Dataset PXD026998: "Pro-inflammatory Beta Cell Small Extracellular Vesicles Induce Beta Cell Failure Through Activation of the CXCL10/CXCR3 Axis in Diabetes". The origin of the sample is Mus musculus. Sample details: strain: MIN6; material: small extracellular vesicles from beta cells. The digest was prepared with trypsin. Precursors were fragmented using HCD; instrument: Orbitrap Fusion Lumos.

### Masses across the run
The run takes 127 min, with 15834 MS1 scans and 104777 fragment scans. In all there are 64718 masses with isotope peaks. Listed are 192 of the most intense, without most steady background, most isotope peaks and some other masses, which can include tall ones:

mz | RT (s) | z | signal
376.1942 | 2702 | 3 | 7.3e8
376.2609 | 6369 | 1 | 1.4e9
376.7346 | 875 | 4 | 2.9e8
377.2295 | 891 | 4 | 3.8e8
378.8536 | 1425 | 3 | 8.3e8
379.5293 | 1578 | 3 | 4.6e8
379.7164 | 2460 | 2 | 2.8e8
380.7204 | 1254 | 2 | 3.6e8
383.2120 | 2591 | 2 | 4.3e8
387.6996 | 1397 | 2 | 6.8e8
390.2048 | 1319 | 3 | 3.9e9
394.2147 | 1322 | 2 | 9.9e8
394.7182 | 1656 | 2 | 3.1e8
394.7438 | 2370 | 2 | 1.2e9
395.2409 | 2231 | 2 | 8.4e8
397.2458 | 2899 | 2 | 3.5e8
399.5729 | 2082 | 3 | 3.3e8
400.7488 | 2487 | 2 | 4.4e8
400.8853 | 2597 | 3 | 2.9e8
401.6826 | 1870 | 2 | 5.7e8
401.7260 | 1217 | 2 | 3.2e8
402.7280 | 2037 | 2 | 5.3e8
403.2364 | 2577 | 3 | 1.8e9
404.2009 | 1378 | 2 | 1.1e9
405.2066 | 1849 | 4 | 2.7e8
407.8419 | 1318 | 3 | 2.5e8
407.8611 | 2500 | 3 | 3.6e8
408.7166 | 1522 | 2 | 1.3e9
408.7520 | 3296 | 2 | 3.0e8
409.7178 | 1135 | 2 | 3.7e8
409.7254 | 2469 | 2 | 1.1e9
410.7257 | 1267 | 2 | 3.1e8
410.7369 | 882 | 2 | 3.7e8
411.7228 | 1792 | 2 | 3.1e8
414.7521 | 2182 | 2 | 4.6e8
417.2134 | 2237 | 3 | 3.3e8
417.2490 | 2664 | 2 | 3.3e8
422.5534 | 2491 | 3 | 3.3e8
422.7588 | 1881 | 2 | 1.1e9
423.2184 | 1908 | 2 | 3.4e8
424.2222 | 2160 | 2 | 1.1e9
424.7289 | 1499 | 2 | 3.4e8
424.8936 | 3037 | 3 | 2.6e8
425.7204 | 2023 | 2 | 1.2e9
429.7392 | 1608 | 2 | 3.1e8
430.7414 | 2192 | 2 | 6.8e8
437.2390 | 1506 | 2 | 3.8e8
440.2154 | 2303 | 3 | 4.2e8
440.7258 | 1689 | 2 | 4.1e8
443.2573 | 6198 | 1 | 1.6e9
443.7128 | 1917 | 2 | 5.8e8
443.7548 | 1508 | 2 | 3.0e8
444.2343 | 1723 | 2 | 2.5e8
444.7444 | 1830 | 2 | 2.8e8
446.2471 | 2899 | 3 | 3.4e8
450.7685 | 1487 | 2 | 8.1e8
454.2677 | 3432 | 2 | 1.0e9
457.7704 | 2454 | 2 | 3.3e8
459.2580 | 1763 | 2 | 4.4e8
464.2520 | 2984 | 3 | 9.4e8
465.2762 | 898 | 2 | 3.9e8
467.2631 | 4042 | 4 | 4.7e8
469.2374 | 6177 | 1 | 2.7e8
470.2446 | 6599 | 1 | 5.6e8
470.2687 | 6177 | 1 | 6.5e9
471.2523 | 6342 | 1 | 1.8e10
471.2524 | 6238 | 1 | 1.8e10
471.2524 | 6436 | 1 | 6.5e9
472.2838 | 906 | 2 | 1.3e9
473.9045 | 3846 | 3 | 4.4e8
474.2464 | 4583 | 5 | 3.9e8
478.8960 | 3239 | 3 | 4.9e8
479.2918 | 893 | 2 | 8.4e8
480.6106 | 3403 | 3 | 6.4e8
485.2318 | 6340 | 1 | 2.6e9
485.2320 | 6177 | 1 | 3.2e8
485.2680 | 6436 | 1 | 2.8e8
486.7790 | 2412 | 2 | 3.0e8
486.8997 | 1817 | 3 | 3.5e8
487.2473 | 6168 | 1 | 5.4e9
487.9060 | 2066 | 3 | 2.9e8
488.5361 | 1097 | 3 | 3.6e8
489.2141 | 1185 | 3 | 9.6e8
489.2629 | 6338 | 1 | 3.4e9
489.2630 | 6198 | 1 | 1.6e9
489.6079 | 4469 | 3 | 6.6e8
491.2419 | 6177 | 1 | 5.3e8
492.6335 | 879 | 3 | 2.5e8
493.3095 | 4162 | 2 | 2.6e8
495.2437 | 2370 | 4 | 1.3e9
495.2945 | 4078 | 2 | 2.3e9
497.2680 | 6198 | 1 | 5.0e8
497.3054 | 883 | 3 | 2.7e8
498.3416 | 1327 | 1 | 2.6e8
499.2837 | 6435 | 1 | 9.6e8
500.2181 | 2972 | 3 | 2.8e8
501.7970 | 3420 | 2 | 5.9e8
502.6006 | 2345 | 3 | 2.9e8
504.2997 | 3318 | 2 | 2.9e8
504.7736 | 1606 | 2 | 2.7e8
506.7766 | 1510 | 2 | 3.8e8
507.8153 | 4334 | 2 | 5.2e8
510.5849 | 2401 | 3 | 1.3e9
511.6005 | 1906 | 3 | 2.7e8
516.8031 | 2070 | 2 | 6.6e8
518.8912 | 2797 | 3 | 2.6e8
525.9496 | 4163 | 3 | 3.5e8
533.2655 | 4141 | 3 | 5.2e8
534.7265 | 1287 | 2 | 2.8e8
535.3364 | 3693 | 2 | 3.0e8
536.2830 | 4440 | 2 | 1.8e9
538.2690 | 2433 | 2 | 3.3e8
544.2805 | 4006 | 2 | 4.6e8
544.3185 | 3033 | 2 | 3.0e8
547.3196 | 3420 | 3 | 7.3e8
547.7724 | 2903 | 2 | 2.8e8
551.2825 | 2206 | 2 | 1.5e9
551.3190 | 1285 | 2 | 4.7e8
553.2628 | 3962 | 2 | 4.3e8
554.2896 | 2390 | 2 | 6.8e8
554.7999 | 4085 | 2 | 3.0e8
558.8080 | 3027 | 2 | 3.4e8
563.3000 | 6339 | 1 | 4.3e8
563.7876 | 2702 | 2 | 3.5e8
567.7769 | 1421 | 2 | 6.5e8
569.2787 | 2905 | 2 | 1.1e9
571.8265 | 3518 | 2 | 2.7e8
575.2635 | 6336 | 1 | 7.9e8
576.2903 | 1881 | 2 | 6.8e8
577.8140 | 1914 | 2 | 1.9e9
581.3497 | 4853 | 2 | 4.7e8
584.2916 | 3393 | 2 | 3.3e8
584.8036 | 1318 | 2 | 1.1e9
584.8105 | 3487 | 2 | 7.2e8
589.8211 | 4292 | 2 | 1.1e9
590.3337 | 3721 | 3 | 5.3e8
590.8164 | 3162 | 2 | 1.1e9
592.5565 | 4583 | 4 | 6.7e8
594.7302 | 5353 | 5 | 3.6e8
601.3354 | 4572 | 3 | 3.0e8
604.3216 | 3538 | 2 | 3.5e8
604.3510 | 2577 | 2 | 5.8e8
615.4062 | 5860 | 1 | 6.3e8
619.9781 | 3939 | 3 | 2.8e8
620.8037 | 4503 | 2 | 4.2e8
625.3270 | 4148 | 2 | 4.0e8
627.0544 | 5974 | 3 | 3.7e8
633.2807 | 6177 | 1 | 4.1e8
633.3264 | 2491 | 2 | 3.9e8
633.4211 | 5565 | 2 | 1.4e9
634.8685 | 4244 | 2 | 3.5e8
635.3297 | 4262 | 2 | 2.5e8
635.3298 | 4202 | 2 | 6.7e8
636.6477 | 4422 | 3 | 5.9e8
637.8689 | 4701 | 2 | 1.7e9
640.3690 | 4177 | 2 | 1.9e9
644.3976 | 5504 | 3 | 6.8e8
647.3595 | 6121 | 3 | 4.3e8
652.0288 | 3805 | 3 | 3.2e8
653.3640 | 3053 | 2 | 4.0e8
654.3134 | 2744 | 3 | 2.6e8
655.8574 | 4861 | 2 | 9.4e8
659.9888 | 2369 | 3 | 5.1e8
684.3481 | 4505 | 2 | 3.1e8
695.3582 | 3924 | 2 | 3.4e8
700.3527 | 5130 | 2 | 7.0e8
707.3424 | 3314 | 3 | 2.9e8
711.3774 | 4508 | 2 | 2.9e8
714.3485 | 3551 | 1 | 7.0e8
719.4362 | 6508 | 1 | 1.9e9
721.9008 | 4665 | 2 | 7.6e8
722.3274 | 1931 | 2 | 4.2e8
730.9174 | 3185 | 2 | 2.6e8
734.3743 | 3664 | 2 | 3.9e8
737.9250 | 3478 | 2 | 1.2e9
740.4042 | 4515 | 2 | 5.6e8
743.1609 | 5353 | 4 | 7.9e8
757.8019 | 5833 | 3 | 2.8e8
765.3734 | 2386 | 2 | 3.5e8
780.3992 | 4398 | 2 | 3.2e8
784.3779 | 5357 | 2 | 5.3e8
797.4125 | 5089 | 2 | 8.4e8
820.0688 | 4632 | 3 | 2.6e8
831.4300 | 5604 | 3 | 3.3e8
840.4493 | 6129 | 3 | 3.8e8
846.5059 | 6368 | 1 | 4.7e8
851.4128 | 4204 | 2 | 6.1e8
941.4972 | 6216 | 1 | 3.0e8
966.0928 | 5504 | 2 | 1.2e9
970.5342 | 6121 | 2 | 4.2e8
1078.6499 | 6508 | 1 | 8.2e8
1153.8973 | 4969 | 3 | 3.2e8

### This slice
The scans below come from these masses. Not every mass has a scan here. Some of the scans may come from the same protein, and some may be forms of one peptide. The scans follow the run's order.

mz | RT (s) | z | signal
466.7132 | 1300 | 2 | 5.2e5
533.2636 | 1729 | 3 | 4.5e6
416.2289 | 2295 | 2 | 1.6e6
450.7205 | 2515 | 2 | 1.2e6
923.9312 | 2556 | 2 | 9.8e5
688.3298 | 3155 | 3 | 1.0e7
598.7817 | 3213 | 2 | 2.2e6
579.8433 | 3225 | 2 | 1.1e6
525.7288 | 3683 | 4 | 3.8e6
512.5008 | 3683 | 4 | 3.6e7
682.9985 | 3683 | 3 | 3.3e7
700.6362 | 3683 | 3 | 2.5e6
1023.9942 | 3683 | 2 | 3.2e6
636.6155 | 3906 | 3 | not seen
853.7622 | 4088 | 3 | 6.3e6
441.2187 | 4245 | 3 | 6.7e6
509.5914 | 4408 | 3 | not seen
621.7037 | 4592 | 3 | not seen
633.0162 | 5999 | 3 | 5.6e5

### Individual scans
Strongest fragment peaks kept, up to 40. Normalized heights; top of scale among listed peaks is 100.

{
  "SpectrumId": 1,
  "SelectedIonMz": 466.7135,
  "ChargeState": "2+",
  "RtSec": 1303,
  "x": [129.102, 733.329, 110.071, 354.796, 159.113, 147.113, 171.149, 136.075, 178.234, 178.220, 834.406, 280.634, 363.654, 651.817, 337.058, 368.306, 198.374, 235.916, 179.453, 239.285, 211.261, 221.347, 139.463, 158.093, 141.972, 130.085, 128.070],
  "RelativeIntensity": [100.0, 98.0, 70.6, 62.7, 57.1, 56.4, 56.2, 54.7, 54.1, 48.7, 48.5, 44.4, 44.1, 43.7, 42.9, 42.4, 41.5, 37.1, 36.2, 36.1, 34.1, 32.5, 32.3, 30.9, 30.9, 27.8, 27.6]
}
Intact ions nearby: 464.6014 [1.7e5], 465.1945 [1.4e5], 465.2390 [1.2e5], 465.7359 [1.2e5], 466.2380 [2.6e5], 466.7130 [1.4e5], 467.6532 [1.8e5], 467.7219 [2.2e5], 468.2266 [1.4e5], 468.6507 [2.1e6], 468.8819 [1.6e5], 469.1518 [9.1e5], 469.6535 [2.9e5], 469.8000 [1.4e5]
Best candidate: no peptide assigned

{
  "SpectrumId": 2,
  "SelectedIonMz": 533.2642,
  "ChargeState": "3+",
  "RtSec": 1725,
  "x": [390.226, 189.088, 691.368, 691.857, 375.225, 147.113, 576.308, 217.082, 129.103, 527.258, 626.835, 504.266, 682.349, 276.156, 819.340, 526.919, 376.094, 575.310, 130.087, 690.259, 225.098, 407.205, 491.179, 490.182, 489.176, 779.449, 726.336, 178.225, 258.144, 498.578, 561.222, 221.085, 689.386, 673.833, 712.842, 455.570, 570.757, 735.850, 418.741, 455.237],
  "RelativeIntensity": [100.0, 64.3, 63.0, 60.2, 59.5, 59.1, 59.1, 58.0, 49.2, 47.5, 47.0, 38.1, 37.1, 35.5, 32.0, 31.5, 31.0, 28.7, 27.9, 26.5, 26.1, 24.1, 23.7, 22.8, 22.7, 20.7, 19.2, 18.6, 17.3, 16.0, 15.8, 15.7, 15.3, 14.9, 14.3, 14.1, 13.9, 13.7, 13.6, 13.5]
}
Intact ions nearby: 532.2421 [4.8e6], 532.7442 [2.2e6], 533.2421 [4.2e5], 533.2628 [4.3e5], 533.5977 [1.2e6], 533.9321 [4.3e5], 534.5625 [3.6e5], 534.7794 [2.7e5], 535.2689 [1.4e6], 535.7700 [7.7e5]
Best candidate: SEETKEN(deam)ERFTVK
How sure: moderate, 75%
Alternative assignments: none of these (very low, 25%)
Assigned peaks: 390.226 -> y6++, 189.088 -> a2+, 147.113 -> y1+, 576.308 -> y9++, 217.082 -> b2+, 129.103 -> y1-H2O+, 527.258 -> p-H2O+++, 626.835 -> y10++, 682.349 -> y11-H2O++, 819.340 -> b7+, 130.087 -> y1-NH3+, 779.449 -> y6+, 726.336 -> b12++, 258.144 -> internal-KE

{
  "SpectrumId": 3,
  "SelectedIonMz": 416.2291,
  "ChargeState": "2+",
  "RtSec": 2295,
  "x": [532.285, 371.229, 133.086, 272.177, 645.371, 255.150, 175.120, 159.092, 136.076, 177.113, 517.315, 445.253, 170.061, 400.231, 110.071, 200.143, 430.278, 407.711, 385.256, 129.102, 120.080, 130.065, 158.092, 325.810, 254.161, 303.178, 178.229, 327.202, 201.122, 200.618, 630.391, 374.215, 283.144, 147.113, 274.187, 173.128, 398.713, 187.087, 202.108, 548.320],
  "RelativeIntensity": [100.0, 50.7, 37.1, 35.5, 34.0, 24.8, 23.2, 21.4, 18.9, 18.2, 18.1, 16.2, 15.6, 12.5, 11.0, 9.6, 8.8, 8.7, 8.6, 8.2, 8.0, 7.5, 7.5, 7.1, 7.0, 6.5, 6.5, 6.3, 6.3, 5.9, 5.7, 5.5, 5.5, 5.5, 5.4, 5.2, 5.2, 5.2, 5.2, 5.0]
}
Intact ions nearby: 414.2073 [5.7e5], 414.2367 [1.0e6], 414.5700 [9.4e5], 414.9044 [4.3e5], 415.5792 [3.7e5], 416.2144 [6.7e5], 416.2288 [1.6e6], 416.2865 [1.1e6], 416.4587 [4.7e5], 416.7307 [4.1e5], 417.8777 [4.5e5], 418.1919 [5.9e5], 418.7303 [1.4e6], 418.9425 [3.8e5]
Best candidate: WLSAAGAR
How sure: very high, 99%
Alternative assignments: -
Protein: Tripeptidyl-peptidase 1 (Tpp1, O89023)
Assigned peaks: 532.285 -> y6+, 272.177 -> a2+, 645.371 -> y7+, 175.120 -> y1+, 159.092 -> imm. W, 445.253 -> y5+, 407.711 -> p-NH3++, 158.092 -> y1-NH3+, 303.178 -> y3+, 201.122 -> internal-LS, 374.215 -> y4+, 173.128 -> internal-LS-CO

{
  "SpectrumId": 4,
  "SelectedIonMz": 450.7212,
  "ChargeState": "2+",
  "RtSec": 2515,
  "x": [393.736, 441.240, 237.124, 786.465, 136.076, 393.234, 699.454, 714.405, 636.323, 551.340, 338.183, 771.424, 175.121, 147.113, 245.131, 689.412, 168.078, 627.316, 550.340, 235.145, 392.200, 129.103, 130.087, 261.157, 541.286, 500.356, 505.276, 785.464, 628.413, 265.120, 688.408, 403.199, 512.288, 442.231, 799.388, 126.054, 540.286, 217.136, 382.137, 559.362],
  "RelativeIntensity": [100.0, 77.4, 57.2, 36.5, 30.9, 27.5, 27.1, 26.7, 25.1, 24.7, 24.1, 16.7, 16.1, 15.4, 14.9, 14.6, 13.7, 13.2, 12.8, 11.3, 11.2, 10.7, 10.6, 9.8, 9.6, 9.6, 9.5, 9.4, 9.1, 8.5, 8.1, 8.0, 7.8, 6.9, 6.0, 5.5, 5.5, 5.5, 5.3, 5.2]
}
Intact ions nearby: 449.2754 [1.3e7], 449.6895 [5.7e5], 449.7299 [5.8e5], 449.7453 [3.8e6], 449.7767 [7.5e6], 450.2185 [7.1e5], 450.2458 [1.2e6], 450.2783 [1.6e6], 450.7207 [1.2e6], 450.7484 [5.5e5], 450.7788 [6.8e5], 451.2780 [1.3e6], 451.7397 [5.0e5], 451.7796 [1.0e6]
Best candidate: TYMIMNK
How sure: high, 90%
Alternative assignments: -
Assigned peaks: 237.124 -> a2+, 136.076 -> imm. Y, 636.323 -> y5+, 147.113 -> y1+, 392.200 -> y3+, 129.103 -> y1-H2O+, 130.087 -> y1-NH3+, 261.157 -> y2+, 265.120 -> b2+, 799.388 -> y6+

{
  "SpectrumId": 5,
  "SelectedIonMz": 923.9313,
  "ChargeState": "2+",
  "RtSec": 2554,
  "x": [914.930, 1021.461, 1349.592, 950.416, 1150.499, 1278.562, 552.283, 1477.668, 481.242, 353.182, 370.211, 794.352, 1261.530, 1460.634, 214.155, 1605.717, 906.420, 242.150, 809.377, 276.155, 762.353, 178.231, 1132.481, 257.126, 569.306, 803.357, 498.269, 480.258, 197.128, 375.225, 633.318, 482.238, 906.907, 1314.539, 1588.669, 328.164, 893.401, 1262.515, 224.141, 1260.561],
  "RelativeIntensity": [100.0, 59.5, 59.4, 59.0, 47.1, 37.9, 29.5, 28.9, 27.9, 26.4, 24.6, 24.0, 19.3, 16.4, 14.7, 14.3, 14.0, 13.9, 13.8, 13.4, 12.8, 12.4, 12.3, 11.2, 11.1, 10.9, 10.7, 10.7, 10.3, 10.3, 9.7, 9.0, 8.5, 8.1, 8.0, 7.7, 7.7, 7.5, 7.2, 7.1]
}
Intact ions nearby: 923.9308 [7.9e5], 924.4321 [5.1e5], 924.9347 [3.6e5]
Best candidate: QLQQAQEAGMEEEVEK
How sure: very high, 99%
Alternative assignments: -
Protein: Flap endonuclease 1 (Fen1, P39749)
Assigned peaks: 914.930 -> p-H2O++, 1021.461 -> y9+, 1349.592 -> y12+, 950.416 -> y8+, 1150.499 -> y10+, 1278.562 -> y11+, 552.283 -> b5-NH3+, 1477.668 -> y13+, 481.242 -> b4-NH3+, 353.182 -> b3-NH3+, 370.211 -> b3+, 794.352 -> y14-H2O++, 1261.530 -> y11-NH3+, 1460.634 -> y13-NH3+, 214.155 -> a2+, 1605.717 -> y14+, 242.150 -> b2+, 809.377 -> b7-NH3+, 276.155 -> y2+, 762.353 -> y6+, 1132.481 -> y10-H2O+, 257.126 -> internal-QQ, 569.306 -> b5+, 803.357 -> y14++, 498.269 -> b4+, 480.258 -> b4-H2O+, 375.225 -> y3+, 633.318 -> y5+, 1588.669 -> y14-NH3+, 328.164 -> internal-QQA, 893.401 -> y7+, 224.141 -> b2-H2O+, 1260.561 -> y11-H2O+

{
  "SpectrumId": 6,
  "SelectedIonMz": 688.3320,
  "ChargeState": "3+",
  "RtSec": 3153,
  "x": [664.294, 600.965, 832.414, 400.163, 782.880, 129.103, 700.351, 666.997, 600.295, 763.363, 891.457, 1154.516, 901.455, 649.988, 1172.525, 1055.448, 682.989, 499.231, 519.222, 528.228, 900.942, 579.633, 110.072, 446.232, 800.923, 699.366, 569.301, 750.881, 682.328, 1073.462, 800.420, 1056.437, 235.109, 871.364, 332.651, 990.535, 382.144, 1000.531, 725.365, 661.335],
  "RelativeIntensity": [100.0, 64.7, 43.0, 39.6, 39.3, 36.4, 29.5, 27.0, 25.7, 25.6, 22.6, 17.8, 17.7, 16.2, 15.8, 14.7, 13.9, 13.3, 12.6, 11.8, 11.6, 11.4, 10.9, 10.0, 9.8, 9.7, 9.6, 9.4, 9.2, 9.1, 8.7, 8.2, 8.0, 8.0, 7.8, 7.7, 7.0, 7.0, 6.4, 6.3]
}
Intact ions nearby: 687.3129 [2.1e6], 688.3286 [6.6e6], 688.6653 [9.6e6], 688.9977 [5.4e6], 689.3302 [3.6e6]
Best candidate: DFHVDEQTTVKVPMM(ox)NR
How sure: low, 55%
Alternative assignments: DFHVDEQTTVKVPM(ox)MNR (low, 40%)
Assigned peaks for the leading candidate: 664.294 -> y5+, 600.965 -> y15+++, 832.414 -> y14++, 400.163 -> b3+, 782.880 -> y13++, 700.351 -> b12++, 666.997 -> p-CH4SO+++, 600.295 -> y5-CH4SO+, 763.363 -> y6+, 891.457 -> y7+, 1154.516 -> b10-H2O+, 649.988 -> y16+++, 1172.525 -> b10+, 1055.448 -> b9-H2O+, 499.231 -> b4+, 528.228 -> b9-H2O++, 900.942 -> y15++, 110.072 -> imm. H, 446.232 -> y7++, 800.923 -> y14-CH4SO++ iso1, 699.366 -> y6-CH4SO+, 750.881 -> y13-CH4SO++, 682.328 -> p-H2O+++, 1073.462 -> b9+, 800.420 -> y14-CH4SO++, 1056.437 -> b9-NH3+, 235.109 -> a2+, 871.364 -> b7+, 332.651 -> y5++, 990.535 -> y8+, 725.365 -> y12++

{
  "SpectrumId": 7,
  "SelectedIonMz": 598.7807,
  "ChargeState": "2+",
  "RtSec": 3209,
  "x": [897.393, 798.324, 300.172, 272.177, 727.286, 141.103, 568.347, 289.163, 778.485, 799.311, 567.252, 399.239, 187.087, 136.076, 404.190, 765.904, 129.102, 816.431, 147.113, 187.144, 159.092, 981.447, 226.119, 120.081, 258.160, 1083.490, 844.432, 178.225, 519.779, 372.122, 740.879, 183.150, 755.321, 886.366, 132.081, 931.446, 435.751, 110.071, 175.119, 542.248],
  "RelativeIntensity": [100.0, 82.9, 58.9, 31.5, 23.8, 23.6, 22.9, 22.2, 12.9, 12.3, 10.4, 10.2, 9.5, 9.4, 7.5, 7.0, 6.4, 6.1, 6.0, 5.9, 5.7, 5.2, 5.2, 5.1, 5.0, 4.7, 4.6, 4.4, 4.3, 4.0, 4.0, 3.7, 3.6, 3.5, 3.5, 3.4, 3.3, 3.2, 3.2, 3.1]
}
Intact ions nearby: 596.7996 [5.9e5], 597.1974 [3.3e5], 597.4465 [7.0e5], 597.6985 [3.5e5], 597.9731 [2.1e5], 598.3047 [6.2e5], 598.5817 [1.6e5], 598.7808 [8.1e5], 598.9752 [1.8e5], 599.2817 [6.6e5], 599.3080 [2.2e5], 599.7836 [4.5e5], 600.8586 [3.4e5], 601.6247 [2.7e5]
Best candidate: LWVAC(cam)YN(deam)GGR
How sure: very high, 99%
Alternative assignments: -
Assigned peaks: 897.393 -> y8+, 798.324 -> y7+, 300.172 -> b2+, 272.177 -> a2+, 727.286 -> y6+, 289.163 -> y3+, 567.252 -> y5+, 399.239 -> b3+, 136.076 -> imm. Y, 404.190 -> y4+, 159.092 -> imm. W, 175.119 -> y1+

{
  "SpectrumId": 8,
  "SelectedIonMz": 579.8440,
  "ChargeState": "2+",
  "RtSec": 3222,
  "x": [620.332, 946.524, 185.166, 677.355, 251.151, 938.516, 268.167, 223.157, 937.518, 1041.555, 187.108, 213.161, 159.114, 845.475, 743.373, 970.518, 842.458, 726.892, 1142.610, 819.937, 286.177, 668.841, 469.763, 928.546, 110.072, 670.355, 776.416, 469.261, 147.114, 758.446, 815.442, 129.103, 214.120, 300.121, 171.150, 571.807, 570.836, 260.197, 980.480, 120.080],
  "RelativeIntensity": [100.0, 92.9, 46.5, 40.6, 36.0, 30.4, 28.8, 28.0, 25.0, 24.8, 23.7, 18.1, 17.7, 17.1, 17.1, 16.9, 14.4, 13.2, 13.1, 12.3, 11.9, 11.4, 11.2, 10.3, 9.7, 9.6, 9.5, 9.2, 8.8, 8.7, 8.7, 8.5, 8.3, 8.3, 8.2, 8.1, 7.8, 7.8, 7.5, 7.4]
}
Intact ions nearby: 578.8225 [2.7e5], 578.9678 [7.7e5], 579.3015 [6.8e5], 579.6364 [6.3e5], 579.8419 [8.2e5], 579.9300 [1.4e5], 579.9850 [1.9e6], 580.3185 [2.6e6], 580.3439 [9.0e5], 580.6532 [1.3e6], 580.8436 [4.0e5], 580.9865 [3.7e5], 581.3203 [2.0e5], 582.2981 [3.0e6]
Best candidate: IVTSEEVIIR
How sure: high, 90%
Alternative assignments: -
Protein: Neuroplastin (Nptn, P97300)
Assigned peaks: 946.524 -> y8+, 185.166 -> a2+, 213.161 -> b2+, 845.475 -> y7+, 758.446 -> y6+, 570.836 -> p-H2O++
Probably co-isolated: VSVVNPTAQC(cam)THALLK, charge 3, m/z 579.98; its peaks: 147.114 -> y1+, 187.108 -> b2+, 260.197 -> y2+, 286.177 -> b3+, 842.458 -> y7+, 970.518 -> y8+, 1041.555 -> y9+

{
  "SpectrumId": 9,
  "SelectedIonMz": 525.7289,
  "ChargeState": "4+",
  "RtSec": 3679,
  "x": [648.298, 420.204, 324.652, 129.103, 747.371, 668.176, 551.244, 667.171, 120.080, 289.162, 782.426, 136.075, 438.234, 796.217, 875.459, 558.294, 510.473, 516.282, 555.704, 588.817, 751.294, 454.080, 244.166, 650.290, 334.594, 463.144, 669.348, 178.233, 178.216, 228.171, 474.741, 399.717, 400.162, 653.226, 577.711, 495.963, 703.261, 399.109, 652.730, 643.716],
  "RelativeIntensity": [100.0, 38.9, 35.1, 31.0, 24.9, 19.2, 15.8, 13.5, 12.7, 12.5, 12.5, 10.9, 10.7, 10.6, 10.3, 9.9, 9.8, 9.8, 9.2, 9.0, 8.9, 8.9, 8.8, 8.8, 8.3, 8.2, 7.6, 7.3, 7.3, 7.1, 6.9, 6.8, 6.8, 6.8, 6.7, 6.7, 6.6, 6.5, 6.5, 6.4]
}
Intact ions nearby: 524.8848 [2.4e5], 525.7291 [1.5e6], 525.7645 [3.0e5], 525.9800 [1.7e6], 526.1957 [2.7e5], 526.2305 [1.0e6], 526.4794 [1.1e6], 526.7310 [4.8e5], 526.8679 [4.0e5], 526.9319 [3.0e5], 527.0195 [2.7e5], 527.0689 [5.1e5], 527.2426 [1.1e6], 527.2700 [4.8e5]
Best candidate: DFHVDEQTTVKVPMMNR with an iron(III) ion in place of three protons (+52.911 Da); the site is not settled
How sure: high, 90%
Alternative assignments: -
Assigned peaks: 648.298 -> y5+, 420.204 -> y3+, 324.652 -> y5++, 747.371 -> y6+, 551.244 -> y4+, 667.171 -> b5+, 120.080 -> imm. F, 289.162 -> y2+, 438.234 -> y7++, 796.217 -> b6+, 875.459 -> y7+, 588.817 -> y10++, 228.171 -> internal-VK, 400.162 -> b3+

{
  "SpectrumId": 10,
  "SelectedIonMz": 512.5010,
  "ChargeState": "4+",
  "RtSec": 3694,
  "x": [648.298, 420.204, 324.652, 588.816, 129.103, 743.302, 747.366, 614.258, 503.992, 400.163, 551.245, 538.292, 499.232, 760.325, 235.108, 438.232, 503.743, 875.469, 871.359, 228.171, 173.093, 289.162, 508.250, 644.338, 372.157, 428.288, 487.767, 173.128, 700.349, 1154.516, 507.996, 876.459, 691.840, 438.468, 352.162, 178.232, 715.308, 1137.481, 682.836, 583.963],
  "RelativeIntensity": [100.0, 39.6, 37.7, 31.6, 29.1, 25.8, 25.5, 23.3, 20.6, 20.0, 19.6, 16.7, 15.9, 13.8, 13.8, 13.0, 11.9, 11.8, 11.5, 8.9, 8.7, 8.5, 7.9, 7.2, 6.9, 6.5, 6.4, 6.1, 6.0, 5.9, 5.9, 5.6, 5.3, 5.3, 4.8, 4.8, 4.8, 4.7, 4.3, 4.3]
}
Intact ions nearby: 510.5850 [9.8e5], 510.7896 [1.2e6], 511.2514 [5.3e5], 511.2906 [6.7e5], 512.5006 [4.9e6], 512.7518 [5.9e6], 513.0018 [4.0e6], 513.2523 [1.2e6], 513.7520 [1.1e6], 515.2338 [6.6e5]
Relative to scan 9, this peptide measures about 52.91 Da lighter. Recurring here: that scan's y3+, y4+, y5+, y5++, y6+, y7+, y7++ and y10++. Moved by the same mass: that scan's b5+ to 614.258, b6+ to 743.302.
Best candidate: DFHVDEQTTVKVPMMNR
How sure: very high, 99%
Alternative assignments: -
Assigned peaks: 648.298 -> y5+, 420.204 -> y3+, 324.652 -> y5++, 588.816 -> y10++, 743.302 -> b6+, 747.366 -> y6+, 614.258 -> b5+, 400.163 -> b3+, 551.245 -> y4+, 538.292 -> y9++, 499.232 -> b4+, 235.108 -> a2+, 438.232 -> y7++, 875.469 -> y7+, 871.359 -> b7+, 228.171 -> internal-VK, 289.162 -> y2+, 508.250 -> p-H2O++++ iso1, 644.338 -> y11-NH3++, 372.157 -> b6++, 428.288 -> internal-TVKV, 487.767 -> y8++, 700.349 -> b12++, 1154.516 -> b10-H2O+, 507.996 -> p-H2O++++, 691.840 -> b12-NH3++, 352.162 -> internal-HVD, 715.308 -> a6+

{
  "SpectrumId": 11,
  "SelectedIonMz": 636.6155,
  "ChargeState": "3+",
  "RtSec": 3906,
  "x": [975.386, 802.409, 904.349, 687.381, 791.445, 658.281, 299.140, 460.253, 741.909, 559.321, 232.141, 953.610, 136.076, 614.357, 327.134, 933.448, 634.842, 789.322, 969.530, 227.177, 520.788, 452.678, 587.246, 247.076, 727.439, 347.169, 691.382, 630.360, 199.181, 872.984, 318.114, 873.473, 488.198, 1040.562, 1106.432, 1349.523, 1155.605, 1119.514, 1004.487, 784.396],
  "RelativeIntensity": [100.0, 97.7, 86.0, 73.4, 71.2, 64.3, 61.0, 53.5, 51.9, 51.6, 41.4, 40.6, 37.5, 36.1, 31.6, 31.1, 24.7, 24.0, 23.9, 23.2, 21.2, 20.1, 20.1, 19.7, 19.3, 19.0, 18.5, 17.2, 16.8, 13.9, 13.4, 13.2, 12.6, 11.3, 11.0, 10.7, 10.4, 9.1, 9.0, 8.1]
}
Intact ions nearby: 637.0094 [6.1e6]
Best candidate: RDAEDAMDAMDGAVLDGR
How sure: very high, 99%
Alternative assignments: -
Protein: Serine/arginine-rich splicing factor 2 (Srsf2, Q62093)
Assigned peaks: 975.386 -> b9+, 802.409 -> y8+, 904.349 -> b8+, 687.381 -> y7+, 658.281 -> b6+, 460.253 -> y4+, 559.321 -> y5+, 232.141 -> y2+, 933.448 -> y9+, 789.322 -> b7+, 452.678 -> b8++, 587.246 -> b5+, 247.076 -> internal-MD, 347.169 -> y3+, 630.360 -> y6+, 318.114 -> internal-DAM, 488.198 -> b9++, 1106.432 -> b10+, 1349.523 -> b13+, 1119.514 -> y11+, 1004.487 -> y10+, 784.396 -> y8-H2O+

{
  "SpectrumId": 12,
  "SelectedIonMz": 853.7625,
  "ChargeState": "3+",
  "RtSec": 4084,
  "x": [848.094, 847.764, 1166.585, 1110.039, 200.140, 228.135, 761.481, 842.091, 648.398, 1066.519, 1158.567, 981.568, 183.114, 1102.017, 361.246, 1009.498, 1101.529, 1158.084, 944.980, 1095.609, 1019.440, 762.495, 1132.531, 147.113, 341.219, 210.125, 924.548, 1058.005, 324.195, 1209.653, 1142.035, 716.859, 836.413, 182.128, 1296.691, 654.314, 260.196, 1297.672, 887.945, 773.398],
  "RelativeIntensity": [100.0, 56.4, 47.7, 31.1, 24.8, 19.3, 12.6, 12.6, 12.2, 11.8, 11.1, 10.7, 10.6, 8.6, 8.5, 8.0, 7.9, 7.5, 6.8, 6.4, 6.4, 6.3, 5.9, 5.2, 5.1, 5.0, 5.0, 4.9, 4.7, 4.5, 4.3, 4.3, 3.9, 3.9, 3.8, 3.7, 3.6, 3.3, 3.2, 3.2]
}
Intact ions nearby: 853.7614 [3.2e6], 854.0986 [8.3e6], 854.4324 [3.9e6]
Best candidate: none found

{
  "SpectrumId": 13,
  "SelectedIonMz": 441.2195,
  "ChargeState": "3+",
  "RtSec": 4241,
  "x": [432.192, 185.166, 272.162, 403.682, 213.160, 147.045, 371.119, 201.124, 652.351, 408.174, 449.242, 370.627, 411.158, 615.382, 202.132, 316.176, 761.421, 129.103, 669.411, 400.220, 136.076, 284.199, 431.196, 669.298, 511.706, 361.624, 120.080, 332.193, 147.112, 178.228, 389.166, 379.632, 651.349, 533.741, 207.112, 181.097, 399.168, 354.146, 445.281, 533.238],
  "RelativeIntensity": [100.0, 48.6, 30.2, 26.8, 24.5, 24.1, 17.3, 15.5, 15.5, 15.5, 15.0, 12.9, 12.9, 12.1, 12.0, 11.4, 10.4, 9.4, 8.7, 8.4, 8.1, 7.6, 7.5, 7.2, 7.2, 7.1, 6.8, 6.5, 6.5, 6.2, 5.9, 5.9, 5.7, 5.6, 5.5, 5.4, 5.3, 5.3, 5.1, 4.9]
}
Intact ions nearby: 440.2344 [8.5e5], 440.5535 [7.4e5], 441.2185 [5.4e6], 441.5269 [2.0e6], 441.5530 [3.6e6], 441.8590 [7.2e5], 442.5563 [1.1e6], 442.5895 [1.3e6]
Best candidate: no confident match

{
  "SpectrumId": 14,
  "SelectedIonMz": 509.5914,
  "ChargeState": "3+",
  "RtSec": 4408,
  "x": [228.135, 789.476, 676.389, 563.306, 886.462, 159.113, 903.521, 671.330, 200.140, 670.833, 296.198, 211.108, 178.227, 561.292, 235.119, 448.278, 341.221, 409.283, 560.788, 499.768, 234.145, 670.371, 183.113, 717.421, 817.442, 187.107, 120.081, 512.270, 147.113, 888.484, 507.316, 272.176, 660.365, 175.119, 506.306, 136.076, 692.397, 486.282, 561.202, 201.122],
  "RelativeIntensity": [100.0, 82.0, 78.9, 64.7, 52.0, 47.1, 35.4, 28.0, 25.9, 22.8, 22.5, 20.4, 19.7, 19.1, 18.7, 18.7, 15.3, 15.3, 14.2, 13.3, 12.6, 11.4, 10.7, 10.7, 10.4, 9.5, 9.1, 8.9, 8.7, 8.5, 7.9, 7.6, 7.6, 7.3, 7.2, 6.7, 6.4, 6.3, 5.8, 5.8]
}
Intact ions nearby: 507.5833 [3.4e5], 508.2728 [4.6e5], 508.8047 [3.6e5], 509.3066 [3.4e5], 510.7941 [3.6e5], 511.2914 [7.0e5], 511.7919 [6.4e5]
Best candidate: SVGYPHPEWIWR
How sure: high, 90%
Alternative assignments: -
Protein: Neuroplastin (Nptn, P97300)
Assigned peaks: 886.462 -> y6+, 159.113 -> a2+, 671.330 -> y10++ iso1, 670.833 -> y10++, 561.292 -> y8++ iso1, 560.788 -> y8++, 187.107 -> b2+, 512.270 -> y7++, 660.365 -> y4+, 175.119 -> y1+, 136.076 -> imm. Y
Probably co-isolated: LNILDTLSK, charge 2, m/z 508.80; its peaks: 147.113 -> y1+, 228.135 -> b2+, 234.145 -> y2+, 341.221 -> b3+, 448.278 -> y4+, 563.306 -> y5+, 676.389 -> y6+, 789.476 -> y7+, 903.521 -> y8+

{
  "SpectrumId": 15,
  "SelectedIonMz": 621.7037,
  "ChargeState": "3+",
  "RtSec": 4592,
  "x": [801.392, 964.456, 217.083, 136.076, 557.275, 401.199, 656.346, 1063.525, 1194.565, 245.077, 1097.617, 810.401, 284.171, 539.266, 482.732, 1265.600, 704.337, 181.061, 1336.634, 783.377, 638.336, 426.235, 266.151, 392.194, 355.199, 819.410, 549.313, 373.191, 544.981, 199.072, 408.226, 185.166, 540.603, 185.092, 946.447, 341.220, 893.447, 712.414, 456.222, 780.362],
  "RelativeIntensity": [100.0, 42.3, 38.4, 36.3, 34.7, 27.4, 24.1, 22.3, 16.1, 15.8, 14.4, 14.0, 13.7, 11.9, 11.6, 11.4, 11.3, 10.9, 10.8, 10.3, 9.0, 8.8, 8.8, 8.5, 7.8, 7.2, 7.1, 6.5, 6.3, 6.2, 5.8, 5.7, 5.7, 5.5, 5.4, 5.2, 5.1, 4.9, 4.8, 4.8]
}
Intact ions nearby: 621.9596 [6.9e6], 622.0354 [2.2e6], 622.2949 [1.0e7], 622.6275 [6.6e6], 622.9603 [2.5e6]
Best candidate: VLQVVNLPLVERPVC(cam)K
How sure: very low, 20%
Alternative assignments: VLQVVNLPIVERPVC(cam)K (very low, 20%); none of these (low, 60%)
Assigned peaks for the leading candidate: 1097.617 -> y9+, 549.313 -> y9++, 185.166 -> a2+, 341.220 -> b3+, 712.414 -> y12++

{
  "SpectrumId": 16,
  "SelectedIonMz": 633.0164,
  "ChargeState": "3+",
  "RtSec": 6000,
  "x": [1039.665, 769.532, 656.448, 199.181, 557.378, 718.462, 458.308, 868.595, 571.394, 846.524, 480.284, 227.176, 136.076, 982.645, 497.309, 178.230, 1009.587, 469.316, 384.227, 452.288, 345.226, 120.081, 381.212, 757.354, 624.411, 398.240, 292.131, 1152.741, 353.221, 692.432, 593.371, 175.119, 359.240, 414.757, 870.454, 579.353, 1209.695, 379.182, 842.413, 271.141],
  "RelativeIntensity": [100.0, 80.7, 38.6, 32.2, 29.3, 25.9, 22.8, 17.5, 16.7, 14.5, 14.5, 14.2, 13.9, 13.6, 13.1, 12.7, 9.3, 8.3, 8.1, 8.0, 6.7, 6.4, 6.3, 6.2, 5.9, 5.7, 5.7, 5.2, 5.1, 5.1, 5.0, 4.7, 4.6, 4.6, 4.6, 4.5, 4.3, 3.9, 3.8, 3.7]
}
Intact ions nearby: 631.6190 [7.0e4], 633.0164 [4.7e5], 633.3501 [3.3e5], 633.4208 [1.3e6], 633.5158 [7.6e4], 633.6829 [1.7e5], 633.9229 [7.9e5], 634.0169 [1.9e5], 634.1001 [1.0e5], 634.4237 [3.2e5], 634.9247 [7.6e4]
Best candidate: VAIDASMSIYQFLIAVR
How sure: very high, 99%
Alternative assignments: -
Protein: Flap endonuclease 1 (Fen1, P39749)
Assigned peaks: 718.462 -> y6+, 458.308 -> y4+, 571.394 -> y5+, 846.524 -> y7+, 136.076 -> imm. Y, 1009.587 -> y8+, 345.226 -> y3+, 120.081 -> imm. F, 381.212 -> b4-H2O+, 757.354 -> b8-H2O+, 175.119 -> y1+, 1209.695 -> y10+
Probably co-isolated: LLGNVLVVVLAR, charge 2, m/z 633.42; its peaks: 227.176 -> b2+, 359.240 -> y3+, 398.240 -> b4+, 497.309 -> b5+, 557.378 -> y5+, 656.448 -> y6+, 769.532 -> y7+, 868.595 -> y8+, 982.645 -> y9+, 1039.665 -> y10+

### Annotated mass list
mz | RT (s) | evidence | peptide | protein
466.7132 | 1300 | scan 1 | not assigned | -
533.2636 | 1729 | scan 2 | SEETKEN(deam)ERFTVK (uncertain) | -
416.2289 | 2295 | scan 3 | WLSAAGAR | Tpp1
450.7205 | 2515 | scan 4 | TYMIMNK | -
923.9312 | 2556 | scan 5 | QLQQAQEAGMEEEVEK | Fen1
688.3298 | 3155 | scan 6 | DFHVDEQTTVKVPMM(ox)NR (site uncertain) | -
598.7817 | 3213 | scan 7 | LWVAC(cam)YN(deam)GGR | -
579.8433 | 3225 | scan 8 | IVTSEEVIIR | Nptn
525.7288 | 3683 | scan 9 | DFHVDEQTTVKVPMMNR with an iron(III) ion in place of three protons (+52.911 Da) (unlocalised) | -
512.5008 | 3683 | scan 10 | DFHVDEQTTVKVPMMNR | -
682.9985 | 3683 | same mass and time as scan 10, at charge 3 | DFHVDEQTTVKVPMMNR | -
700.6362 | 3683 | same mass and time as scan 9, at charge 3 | DFHVDEQTTVKVPMMNR and an iron(III) ion in place of three protons (+52.911 Da), position not fixed by the fragments | -
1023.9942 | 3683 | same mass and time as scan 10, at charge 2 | DFHVDEQTTVKVPMMNR | -
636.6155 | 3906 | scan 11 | RDAEDAMDAMDGAVLDGR | Srsf2
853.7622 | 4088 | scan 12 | not assigned | -
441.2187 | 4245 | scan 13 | not assigned | -
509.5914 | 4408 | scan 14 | SVGYPHPEWIWR | Nptn
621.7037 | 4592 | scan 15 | VLQVVNLPLVERPVC(cam)K (only a guess) | -
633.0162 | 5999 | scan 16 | VAIDASMSIYQFLIAVR | Fen1

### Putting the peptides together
- Scans 5 and 16: 2 peptides of Flap endonuclease 1 (Fen1, P39749). These scans cover residues 31-47 and 108-123 of its 378 residues.
- Scans 8 and 14: 2 peptides of Neuroplastin (Nptn, P97300). These scans cover residues 150-159 and 260-271 of its 397 residues.